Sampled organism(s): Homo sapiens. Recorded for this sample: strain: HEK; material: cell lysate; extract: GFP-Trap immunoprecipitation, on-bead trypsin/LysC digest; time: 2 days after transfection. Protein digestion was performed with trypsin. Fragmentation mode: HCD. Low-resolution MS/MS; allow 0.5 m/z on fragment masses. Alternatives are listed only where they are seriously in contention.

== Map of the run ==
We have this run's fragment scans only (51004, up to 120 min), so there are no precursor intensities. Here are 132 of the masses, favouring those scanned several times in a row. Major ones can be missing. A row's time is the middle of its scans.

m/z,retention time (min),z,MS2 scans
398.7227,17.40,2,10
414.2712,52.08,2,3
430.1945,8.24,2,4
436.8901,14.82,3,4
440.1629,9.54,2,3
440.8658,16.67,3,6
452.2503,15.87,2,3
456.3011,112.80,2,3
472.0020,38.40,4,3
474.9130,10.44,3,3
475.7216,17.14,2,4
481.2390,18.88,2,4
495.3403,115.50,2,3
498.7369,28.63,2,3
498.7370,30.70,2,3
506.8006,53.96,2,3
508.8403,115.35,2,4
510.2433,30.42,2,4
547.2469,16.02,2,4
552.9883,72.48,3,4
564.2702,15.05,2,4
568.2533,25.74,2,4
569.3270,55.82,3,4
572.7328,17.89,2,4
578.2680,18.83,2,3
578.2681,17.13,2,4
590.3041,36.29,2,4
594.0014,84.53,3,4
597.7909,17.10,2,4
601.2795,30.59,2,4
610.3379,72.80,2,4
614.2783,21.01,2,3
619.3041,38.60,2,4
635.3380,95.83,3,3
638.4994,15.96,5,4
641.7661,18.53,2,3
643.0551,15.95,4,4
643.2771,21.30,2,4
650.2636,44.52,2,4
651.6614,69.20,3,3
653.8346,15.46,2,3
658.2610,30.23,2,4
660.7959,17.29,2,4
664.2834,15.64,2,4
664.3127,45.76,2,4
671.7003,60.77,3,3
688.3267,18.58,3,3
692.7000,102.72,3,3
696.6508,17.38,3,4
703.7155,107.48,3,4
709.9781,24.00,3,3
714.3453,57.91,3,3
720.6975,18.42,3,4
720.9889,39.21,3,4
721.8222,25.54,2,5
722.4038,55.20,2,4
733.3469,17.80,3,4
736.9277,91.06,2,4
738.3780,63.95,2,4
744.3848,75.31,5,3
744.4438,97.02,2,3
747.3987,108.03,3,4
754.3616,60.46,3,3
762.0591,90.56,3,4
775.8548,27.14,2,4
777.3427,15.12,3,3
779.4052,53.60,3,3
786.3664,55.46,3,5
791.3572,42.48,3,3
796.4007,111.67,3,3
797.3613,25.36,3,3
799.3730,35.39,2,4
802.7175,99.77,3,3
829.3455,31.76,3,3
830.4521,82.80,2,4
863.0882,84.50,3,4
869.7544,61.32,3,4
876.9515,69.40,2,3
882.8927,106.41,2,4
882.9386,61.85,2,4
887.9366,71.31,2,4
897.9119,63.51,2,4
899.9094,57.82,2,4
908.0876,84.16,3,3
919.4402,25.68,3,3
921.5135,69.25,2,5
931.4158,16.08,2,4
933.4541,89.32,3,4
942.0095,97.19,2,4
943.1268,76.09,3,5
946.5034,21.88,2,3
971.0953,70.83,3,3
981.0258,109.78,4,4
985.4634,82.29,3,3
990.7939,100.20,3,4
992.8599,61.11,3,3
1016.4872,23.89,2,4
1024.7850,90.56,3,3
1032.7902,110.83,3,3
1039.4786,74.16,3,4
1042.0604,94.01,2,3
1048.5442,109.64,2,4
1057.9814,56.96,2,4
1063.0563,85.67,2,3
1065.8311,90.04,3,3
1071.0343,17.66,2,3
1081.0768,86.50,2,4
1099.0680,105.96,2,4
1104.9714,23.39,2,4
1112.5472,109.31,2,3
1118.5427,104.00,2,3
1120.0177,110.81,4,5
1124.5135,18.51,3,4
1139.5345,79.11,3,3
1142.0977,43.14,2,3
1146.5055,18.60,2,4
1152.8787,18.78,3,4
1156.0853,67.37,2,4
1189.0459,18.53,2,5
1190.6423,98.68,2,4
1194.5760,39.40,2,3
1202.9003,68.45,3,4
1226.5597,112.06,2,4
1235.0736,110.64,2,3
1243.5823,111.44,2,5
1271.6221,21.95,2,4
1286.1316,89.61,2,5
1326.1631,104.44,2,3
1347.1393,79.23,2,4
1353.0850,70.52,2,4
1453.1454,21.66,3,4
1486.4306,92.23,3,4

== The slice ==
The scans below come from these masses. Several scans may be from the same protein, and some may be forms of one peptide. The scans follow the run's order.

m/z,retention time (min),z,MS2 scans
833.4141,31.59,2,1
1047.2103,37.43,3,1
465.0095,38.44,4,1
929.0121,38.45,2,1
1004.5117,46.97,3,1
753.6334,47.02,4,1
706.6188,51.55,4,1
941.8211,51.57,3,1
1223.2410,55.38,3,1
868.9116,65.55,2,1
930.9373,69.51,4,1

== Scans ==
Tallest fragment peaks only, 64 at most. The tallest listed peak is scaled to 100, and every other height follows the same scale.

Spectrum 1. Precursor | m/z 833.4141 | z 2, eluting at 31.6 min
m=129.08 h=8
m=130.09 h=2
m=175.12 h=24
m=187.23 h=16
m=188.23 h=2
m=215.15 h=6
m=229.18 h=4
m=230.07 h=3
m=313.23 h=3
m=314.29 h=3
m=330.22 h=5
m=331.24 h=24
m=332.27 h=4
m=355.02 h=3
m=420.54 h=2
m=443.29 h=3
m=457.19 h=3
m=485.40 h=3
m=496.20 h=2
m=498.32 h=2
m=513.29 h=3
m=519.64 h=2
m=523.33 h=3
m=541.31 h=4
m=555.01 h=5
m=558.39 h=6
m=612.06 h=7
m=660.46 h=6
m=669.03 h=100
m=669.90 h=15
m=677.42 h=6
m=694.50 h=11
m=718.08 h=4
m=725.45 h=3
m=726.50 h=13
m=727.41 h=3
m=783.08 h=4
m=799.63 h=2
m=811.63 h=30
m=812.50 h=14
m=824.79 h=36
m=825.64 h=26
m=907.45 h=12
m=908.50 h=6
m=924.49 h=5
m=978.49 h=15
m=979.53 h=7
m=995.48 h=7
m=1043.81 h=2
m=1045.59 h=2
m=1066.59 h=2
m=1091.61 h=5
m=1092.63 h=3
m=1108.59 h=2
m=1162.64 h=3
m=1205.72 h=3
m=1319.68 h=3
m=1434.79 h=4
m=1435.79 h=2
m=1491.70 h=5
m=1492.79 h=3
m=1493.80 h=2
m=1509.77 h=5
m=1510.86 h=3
Assigned peaks: 175.12: y1 | 187.23: a2 | 215.15: b2 | 313.23: y2-H2O | 330.22: b3 | 331.24: y2 | 443.29: y3-NH3 | 498.32: y8^2 | 541.31: b5-NH3 | 555.01: y9^2 | 558.39: b5 | 612.06: y10^2 | 669.03: y11^2 | 677.42: y5-NH3 | 694.50: y5 | 725.45: b7-NH3 | 726.50: y12^2 | 783.08: y13^2 | 824.79: p-H2O^2 | 907.45: y7-NH3 | 908.50: y7-NH3 13C | 924.49: y7 | 978.49: y8-NH3 | 979.53: y8-NH3 13C | 995.48: y8 | 1091.61: y9-NH3 | 1092.63: y9-NH3 13C | 1108.59: y9 | 1319.68: y11-NH3 | 1491.70: b13 | 1492.79: b13 13C
Peptide: TLDNNLATEAYERR
Assignment confidence: 99%
Protein: Serine/threonine-protein kinase MRCK alpha (CDC42BPA, Q5VT25)

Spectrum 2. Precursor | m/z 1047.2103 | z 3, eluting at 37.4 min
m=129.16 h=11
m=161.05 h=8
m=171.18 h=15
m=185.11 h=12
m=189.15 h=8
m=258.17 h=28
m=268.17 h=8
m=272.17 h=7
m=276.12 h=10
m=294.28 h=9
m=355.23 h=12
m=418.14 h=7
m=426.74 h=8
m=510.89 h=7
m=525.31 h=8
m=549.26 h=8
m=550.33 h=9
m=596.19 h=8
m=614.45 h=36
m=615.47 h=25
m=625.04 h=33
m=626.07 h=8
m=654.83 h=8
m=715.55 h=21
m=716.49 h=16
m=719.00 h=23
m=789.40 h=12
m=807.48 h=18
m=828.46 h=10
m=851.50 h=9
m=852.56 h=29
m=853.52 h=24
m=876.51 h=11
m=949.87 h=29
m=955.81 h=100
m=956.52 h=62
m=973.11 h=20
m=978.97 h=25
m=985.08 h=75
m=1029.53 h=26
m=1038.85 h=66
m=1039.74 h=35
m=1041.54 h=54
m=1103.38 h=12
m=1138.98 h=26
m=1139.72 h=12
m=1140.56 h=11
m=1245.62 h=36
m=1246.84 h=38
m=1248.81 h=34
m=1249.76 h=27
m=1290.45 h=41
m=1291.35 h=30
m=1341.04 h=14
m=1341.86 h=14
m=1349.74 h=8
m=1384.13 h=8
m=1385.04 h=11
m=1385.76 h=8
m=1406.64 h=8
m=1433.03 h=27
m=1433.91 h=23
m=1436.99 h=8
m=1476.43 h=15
Assigned peaks: 129.16: y1-H2O | 161.05: a2 | 171.18: b2-H2O | 189.15: b2 | 258.17: b3-H2O | 276.12: b3 | 355.23: b4-H2O | 426.74: y7^2 | 614.45: y5 | 625.04: y11^2 | 715.55: y6 | 719.00: y13^2 | 852.56: y7 or b17^2 | 876.51: y16^2 | 955.81: y27^3 | 1038.85: y19^2 or y9 | 1041.54: p-H2O^3 | 1103.38: y20^2 | 1138.98: y21^2 | 1246.84: y23^2 | 1248.81: y11 | 1249.76: y11 13C | 1290.45: y24^2 | 1341.04: y25^2 | 1349.74: y12 | 1384.13: y26^2 | 1433.03: y27^2 | 1436.99: y13 | 1476.43: y28^2
Peptide: STSPSTSSEAEPVKTVDSTPLSVHTPTLRK
Assignment confidence: 99%
Protein: a variant or close relative of Serine/threonine-protein kinase MRCK alpha (CDC42BPA, Q5VT25)

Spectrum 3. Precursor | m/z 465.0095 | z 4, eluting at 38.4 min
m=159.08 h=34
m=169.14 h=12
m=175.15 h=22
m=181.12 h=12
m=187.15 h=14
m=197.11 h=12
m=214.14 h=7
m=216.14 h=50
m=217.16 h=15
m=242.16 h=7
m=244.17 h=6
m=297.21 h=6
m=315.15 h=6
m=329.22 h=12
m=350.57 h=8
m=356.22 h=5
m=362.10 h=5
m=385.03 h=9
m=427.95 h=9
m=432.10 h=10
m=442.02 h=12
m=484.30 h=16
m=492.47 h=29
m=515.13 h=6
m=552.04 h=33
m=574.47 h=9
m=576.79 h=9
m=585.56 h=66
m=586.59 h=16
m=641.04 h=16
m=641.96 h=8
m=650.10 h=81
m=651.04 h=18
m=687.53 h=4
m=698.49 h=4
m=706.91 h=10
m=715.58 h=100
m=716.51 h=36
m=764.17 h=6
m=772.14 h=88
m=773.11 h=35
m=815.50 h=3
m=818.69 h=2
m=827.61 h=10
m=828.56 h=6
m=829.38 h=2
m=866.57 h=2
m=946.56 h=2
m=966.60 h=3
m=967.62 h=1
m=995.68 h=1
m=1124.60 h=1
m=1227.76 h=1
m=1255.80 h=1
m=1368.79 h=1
Assigned peaks: 159.08: Imm-W | 169.14: b2-H2O | 175.15: y1 | 187.15: b2 | 297.21: b3-H2O | 315.15: b3 | 442.02: y7^2 | 484.30: y4 | 492.47: y8^2 | 515.13: y12^3 | 576.79: y9-H2O^2 or y9-NH3^2 | 585.56: y9^2 | 641.04: y10-H2O^2 | 650.10: y10^2 | 687.53: b11^2 | 715.58: y11^2 | 772.14: y12^2 | 966.60: y8-NH3 | 967.62: y8-NH3 13C
Peptide: VSQLMEWTNKRPVIR
Assignment confidence: 99%
Protein: Dolichyl-diphosphooligosaccharide--protein glycosyltransferase subunit MAGT1 (MAGT1, Q9H0U3)

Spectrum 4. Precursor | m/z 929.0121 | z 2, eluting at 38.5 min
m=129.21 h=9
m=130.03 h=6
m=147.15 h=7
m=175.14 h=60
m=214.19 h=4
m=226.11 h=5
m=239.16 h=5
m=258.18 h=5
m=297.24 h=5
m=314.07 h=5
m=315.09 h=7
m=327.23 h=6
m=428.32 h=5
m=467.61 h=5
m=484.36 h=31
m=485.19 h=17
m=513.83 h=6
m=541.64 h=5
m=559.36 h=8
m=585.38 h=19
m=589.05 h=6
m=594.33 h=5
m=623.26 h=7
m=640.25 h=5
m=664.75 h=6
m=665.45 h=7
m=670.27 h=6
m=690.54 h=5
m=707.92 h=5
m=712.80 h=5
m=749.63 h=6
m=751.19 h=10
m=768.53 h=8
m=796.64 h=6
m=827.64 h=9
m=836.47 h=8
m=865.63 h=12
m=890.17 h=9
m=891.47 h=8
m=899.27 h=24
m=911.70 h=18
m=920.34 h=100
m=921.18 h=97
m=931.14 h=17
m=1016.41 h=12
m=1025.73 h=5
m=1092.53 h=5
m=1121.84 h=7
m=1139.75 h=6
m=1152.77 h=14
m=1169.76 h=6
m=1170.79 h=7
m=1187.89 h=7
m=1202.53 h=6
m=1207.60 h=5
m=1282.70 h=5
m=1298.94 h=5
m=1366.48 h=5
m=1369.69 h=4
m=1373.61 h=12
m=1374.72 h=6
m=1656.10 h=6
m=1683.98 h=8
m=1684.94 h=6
The same neutral mass as scan 3, in a different charge state and at about the same time. Shared peaks include scan 3's b3, y1, y4 and y9^2.
Assigned peaks: 175.14: y1 | 297.24: b3-H2O | 315.09: b3 | 428.32: b4 | 484.36: y4 | 559.36: b5 | 585.38: y9^2 | 670.27: b6-H2O | 768.53: y6 | 865.63: y7-NH3 | 920.34: p-H2O^2 | 1152.77: y9-NH3 | 1169.76: y9 | 1373.61: b11 | 1374.72: b11 13C
Peptide: VSQLMEWTNKRPVIR
Assignment confidence: 99%
Protein: Dolichyl-diphosphooligosaccharide--protein glycosyltransferase subunit MAGT1 (MAGT1, Q9H0U3)

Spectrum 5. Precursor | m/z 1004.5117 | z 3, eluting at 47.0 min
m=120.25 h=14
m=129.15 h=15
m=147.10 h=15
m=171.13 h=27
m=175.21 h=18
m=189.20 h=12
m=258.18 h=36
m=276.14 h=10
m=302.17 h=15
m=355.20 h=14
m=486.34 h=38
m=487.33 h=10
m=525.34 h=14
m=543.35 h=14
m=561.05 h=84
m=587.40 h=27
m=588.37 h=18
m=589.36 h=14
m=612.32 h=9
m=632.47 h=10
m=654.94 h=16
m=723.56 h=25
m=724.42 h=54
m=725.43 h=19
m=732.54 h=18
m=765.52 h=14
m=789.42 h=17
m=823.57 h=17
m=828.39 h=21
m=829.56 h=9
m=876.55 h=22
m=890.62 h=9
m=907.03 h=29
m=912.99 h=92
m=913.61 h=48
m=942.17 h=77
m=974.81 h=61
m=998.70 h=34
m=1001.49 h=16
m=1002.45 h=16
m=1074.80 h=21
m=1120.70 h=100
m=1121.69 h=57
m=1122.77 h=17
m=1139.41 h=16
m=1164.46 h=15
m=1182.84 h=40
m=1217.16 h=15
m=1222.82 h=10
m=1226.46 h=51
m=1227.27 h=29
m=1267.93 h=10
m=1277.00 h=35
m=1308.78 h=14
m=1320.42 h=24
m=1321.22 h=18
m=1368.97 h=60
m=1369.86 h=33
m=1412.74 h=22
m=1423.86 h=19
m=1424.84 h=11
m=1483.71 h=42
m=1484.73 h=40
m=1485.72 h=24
Relative to scan 2, the neutral mass is about 128.10 Da lighter. Recurring here: that scan's b2 and b3. Moved by the same mass, divided by the ion's charge: that scan's y5 to 486.34 (y4 here), y6 to 587.40 (y5 here), y11 to 1120.70 (y10 here), y11^2 to 561.05 (y10^2 here), y13 to 1308.78 (y12 here).
Assigned peaks: 171.13: b2-H2O | 175.21: y1 | 189.20: b2 | 258.18: b3-H2O | 276.14: b3 | 355.20: b4-H2O | 486.34: y4 | 487.33: y4 13C | 543.35: b6-H2O | 561.05: y10^2 | 587.40: y5 | 654.94: y12^2 | 724.42: y6 | 725.43: y6 13C | 823.57: y7 | 876.55: y16^2 | 912.99: y26^3 | 942.17: y27^3 | 974.81: y18^2 | 998.70: p-H2O^3 | 1074.80: y20^2 | 1120.70: y10 | 1121.69: y10 13C | 1139.41: y21^2 | 1182.84: y22^2 | 1217.16: y23-H2O^2 | 1226.46: y23^2 | 1267.93: y24-H2O^2 | 1277.00: y24^2 | 1308.78: y12 | 1320.42: y25^2 | 1368.97: y26^2 | 1423.86: y13 | 1424.84: y13 13C
Peptide: STSPSTSSEAEPVKTVDSTPLSVHTPTLR
Assignment confidence: 99%
Protein: a variant or close relative of Serine/threonine-protein kinase MRCK alpha (CDC42BPA, Q5VT25)

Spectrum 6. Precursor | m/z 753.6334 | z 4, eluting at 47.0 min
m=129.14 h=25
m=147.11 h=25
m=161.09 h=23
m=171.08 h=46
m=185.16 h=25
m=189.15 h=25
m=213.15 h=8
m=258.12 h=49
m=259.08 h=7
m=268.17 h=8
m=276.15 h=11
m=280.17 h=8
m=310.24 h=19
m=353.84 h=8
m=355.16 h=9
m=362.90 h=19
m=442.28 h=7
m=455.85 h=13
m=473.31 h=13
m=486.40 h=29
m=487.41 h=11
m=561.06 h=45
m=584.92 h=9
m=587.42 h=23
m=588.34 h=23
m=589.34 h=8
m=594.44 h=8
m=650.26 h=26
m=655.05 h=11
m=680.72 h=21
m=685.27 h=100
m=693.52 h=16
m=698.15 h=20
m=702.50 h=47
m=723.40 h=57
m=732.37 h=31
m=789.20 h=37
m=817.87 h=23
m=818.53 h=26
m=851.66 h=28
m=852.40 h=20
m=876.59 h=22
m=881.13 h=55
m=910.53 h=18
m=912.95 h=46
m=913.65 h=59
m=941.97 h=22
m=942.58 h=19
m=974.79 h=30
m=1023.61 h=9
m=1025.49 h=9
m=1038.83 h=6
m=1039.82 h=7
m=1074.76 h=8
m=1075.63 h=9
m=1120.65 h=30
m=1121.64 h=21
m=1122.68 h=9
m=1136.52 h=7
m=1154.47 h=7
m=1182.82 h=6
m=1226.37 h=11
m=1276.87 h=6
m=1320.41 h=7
Same neutral mass as scan 5, at another charge and at about the same time. Recurring here: scan 5's y18^2, y20^2, y22^2, y23^2, y24^2, y25^2, y26^3 and y27^3.
Assigned peaks: 161.09: a2 | 171.08: b2-H2O | 189.15: b2 | 258.12: b3-H2O | 276.15: b3 | 355.16: b4-H2O | 362.90: y6^2 | 442.28: b5-H2O | 455.85: y8^2 | 486.40: y4 | 487.41: y4 13C | 561.06: y10^2 | 584.92: y16^3 | 587.42: y5 | 650.26: y18^3 | 655.05: y12^2 | 789.20: y22^3 | 817.87: y23^3 | 851.66: y24^3 | 852.40: b17^2 | 876.59: y16^2 | 910.53: y8 | 912.95: y26^3 | 941.97: y27^3 | 974.79: y18^2 | 1023.61: y9 | 1074.76: y20^2 | 1120.65: y10 | 1121.64: y10 13C | 1182.82: y22^2 | 1226.37: y23^2 | 1276.87: y24^2 | 1320.41: y25^2
Peptide: STSPSTSSEAEPVKTVDSTPLSVHTPTLR
Assignment confidence: 99%
Protein: a variant or close relative of Serine/threonine-protein kinase MRCK alpha (CDC42BPA, Q5VT25)

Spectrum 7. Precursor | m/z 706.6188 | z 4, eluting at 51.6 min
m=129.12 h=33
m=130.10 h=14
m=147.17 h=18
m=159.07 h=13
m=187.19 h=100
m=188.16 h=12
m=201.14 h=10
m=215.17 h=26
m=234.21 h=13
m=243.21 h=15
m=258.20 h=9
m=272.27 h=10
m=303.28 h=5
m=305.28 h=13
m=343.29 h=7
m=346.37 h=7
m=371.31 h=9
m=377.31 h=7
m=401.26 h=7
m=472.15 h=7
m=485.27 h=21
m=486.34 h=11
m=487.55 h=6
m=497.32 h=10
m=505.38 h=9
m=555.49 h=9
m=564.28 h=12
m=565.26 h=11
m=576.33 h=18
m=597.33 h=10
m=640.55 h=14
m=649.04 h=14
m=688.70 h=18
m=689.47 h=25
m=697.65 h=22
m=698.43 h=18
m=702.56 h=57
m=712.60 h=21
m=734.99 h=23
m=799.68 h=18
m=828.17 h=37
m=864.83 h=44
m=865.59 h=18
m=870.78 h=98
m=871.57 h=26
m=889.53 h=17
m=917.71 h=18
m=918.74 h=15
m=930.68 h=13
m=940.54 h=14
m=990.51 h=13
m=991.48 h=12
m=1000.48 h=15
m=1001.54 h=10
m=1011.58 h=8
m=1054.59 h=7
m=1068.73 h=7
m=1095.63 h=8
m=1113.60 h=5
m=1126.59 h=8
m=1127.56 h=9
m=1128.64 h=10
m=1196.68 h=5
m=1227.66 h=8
Assigned peaks: 129.12: y1-H2O | 147.17: y1 | 187.19: a2 | 215.17: b2 | 234.21: y2 | 305.28: y3 | 343.29: b3 | 505.38: y5 | 564.28: y11^2 | 576.33: y6 | 689.47: y7 | 712.60: b18^3 | 734.99: y14^2 or b12^2 | 799.68: b13^2 | 828.17: y22^3 | 870.78: y23^3 | 889.53: y9 | 917.71: b15^2 | 990.51: y10 | 1000.48: b8 | 1001.54: b8 13C | 1095.63: b9-H2O | 1113.60: b9 | 1127.56: y11 | 1227.66: b10
Peptide: TLQQEREDLNKLEVHTEALAAEASK
Assignment confidence: 99%
Protein: a variant or close relative of Serine/threonine-protein kinase MRCK alpha (CDC42BPA, Q5VT25)

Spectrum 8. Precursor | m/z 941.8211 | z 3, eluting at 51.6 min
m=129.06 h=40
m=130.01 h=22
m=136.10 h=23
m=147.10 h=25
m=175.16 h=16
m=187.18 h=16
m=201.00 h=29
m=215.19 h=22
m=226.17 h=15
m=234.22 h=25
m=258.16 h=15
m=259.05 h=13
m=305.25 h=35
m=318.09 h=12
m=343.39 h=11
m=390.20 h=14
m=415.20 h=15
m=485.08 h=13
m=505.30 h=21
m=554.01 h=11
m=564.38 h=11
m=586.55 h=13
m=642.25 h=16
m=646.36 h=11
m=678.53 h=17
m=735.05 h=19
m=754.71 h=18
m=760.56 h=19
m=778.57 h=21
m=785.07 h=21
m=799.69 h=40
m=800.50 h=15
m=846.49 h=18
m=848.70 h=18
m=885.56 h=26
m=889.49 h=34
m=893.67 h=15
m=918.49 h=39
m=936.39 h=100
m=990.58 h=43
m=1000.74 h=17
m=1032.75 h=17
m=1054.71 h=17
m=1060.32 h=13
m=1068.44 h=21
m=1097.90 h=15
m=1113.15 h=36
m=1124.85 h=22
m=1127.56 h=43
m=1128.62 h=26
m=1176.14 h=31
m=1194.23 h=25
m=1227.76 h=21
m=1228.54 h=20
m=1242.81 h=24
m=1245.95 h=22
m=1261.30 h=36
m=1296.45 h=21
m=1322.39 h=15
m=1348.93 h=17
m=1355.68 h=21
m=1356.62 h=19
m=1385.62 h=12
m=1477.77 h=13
The same neutral mass as scan 7, in a different charge state and at about the same time. Shared peaks include that scan's y1, y2, y3, y5, y9, y10, y11 and y11^2.
Assigned peaks: 129.06: y1-H2O | 147.10: y1 | 187.18: a2 | 215.19: b2 | 234.22: y2 | 305.25: y3 | 505.30: y5 | 564.38: y11^2 | 678.53: y13^2 or b11^2 | 735.05: y14^2 or b12^2 | 760.56: y8 | 799.69: b13^2 | 885.56: b7 | 889.49: y9 | 990.58: y10 | 1032.75: b17^2 | 1068.44: b18^2 | 1124.85: b19^2 | 1127.56: y11 | 1128.62: y11 13C | 1227.76: b10 | 1355.68: y13 or b11
Peptide: TLQQEREDLNKLEVHTEALAAEASK
Assignment confidence: 99%
Protein: a variant or close relative of Serine/threonine-protein kinase MRCK alpha (CDC42BPA, Q5VT25)

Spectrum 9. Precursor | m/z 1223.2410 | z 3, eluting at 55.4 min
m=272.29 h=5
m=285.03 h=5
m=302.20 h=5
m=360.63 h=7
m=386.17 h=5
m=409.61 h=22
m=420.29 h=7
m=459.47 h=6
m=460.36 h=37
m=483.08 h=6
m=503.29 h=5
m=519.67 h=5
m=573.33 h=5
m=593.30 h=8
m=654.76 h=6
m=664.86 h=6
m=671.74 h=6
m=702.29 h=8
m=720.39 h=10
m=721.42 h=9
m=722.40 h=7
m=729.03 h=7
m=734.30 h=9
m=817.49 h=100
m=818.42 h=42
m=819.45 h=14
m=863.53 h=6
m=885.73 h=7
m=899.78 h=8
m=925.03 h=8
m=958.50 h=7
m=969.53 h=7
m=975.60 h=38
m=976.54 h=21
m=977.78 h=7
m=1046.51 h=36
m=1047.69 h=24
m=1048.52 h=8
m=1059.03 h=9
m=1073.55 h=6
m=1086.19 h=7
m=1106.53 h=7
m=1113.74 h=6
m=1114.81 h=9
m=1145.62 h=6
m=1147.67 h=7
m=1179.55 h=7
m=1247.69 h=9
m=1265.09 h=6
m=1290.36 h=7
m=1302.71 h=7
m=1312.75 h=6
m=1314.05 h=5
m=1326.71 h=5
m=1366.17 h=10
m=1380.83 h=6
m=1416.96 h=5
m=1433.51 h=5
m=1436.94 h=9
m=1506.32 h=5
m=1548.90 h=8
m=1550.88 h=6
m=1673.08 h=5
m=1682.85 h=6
Assigned peaks: 409.61: y7^2 | 460.36: y4 | 720.39: y6 | 817.49: y7 | 818.42: y7 13C | 975.60: y9 | 976.54: y9 13C | 1046.51: y10 | 1047.69: y10 13C | 1145.62: y11 | 1326.71: b13 | 1366.17: b28-H2O^2 | 1548.90: y15
Peptide: KTSTECASSTENSFVVSSSSVSNTTVAGTPPYPTSR selected as M+1
Assignment confidence: 85%
Protein: Telomere-associated protein RIF1 (RIF1, Q5UIP0)

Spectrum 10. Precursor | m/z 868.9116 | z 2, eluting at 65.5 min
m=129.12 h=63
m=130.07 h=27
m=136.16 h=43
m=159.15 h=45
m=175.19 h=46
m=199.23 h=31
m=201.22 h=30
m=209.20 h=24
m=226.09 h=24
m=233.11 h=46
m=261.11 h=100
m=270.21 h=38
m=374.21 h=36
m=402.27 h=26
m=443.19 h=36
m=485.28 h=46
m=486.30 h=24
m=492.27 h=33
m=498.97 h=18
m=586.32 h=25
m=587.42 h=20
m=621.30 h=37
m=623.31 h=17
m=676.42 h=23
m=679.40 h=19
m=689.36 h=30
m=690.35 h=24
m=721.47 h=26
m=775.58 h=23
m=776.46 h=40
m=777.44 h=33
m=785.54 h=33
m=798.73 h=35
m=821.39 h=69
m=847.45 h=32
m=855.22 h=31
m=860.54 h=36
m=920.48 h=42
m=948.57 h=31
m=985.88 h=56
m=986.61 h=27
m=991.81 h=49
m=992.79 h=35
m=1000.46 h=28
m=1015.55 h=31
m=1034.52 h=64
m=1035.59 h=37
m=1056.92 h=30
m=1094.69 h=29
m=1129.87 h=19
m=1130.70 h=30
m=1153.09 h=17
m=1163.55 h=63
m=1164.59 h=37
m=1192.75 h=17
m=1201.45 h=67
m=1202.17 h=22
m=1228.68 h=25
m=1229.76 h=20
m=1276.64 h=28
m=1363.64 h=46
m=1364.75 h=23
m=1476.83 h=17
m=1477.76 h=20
Assigned peaks: 129.12: y1-H2O | 233.11: a2 | 261.11: b2 | 374.21: b3 | 402.27: y8-H2O^2 | 443.19: b4-H2O | 492.27: y5 | 621.30: y6 | 821.39: y8 | 920.48: y9 | 1000.46: b9-NH3 | 1034.52: y10 | 1035.59: y10 13C | 1163.55: y11 | 1164.59: y11 13C | 1228.68: b11-NH3 | 1229.76: b11-NH3 13C | 1276.64: y12 | 1363.64: y13 | 1364.75: y13 13C | 1476.83: y14
Peptide: MELSLENVTVEGNACK
Assignment confidence: 90%
Protein: Telomere-associated protein RIF1 (RIF1, Q5UIP0)

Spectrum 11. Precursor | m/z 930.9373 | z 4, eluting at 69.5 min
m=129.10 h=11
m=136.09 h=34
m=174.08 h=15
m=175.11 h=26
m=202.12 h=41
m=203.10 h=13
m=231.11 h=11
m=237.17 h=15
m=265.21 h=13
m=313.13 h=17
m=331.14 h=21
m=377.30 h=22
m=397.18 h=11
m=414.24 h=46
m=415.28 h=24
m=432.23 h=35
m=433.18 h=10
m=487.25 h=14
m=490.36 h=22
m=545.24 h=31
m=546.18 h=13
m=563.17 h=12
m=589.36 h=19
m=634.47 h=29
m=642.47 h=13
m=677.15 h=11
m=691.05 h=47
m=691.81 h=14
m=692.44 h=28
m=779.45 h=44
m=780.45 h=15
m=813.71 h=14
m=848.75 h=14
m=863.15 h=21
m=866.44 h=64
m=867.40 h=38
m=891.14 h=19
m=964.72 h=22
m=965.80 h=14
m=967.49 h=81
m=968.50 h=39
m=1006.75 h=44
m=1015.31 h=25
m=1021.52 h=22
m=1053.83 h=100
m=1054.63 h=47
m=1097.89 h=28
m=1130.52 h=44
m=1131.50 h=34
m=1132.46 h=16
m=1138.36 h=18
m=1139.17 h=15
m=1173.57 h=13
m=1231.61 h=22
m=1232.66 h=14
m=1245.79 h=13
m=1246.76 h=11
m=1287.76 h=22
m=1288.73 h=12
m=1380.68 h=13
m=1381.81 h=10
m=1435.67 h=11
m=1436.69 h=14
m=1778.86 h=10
Assigned peaks: 136.09: Imm-Y | 174.08: a2 | 175.11: y1 | 202.12: b2 | 313.13: b3-H2O | 331.14: b3 | 377.30: y3 | 414.24: b4-H2O | 432.23: b4 | 433.18: b4 13C | 490.36: y4 | 545.24: b5-H2O | 563.17: b5 | 589.36: y5 | 677.15: y18^3 | 692.44: y6 | 779.45: y7 | 780.45: y7 13C | 866.44: y8 | 867.40: y8 13C | 967.49: y9 | 968.50: y9 13C | 1015.31: y18^2 | 1021.52: y28^3 | 1053.83: y29^3 | 1130.52: y10 | 1131.50: y10 13C | 1231.61: y11 | 1232.66: y11 13C | 1245.79: b23^2 | 1435.67: y13 | 1778.86: y16
Peptide: NSETMPPPTHTAFSGHHLPFVGFTYTSSCVLSDR
Assignment confidence: 90%
Protein: Serine/threonine-protein kinase MRCK alpha (CDC42BPA, Q5VT25)

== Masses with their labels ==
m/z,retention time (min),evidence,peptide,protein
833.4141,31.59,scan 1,TLDNNLATEAYERR,CDC42BPA
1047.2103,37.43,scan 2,STSPSTSSEAEPVKTVDSTPLSVHTPTLRK,a variant or close relative of CDC42BPA
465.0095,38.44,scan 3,VSQLMEWTNKRPVIR,MAGT1
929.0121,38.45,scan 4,VSQLMEWTNKRPVIR,MAGT1
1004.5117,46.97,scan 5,STSPSTSSEAEPVKTVDSTPLSVHTPTLR,a variant or close relative of CDC42BPA
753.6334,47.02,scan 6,STSPSTSSEAEPVKTVDSTPLSVHTPTLR,a variant or close relative of CDC42BPA
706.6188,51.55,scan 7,TLQQEREDLNKLEVHTEALAAEASK,a variant or close relative of CDC42BPA
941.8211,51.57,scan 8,TLQQEREDLNKLEVHTEALAAEASK,a variant or close relative of CDC42BPA
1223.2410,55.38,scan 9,KTSTECASSTENSFVVSSSSVSNTTVAGTPPYPTSR selected as M+1,RIF1
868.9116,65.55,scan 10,MELSLENVTVEGNACK,RIF1
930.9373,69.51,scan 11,NSETMPPPTHTAFSGHHLPFVGFTYTSSCVLSDR,CDC42BPA

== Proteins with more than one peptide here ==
- Scans 1, 2, 5, 6, 7, 8 and 11: 5 peptides of Serine/threonine-protein kinase MRCK alpha (CDC42BPA, Q5VT25) or of its close relatives.
- Scans 9 and 10: 2 peptides of Telomere-associated protein RIF1 (RIF1, Q5UIP0). These scans cover residues 1182-1217 and 1890-1905 of its 2472 residues.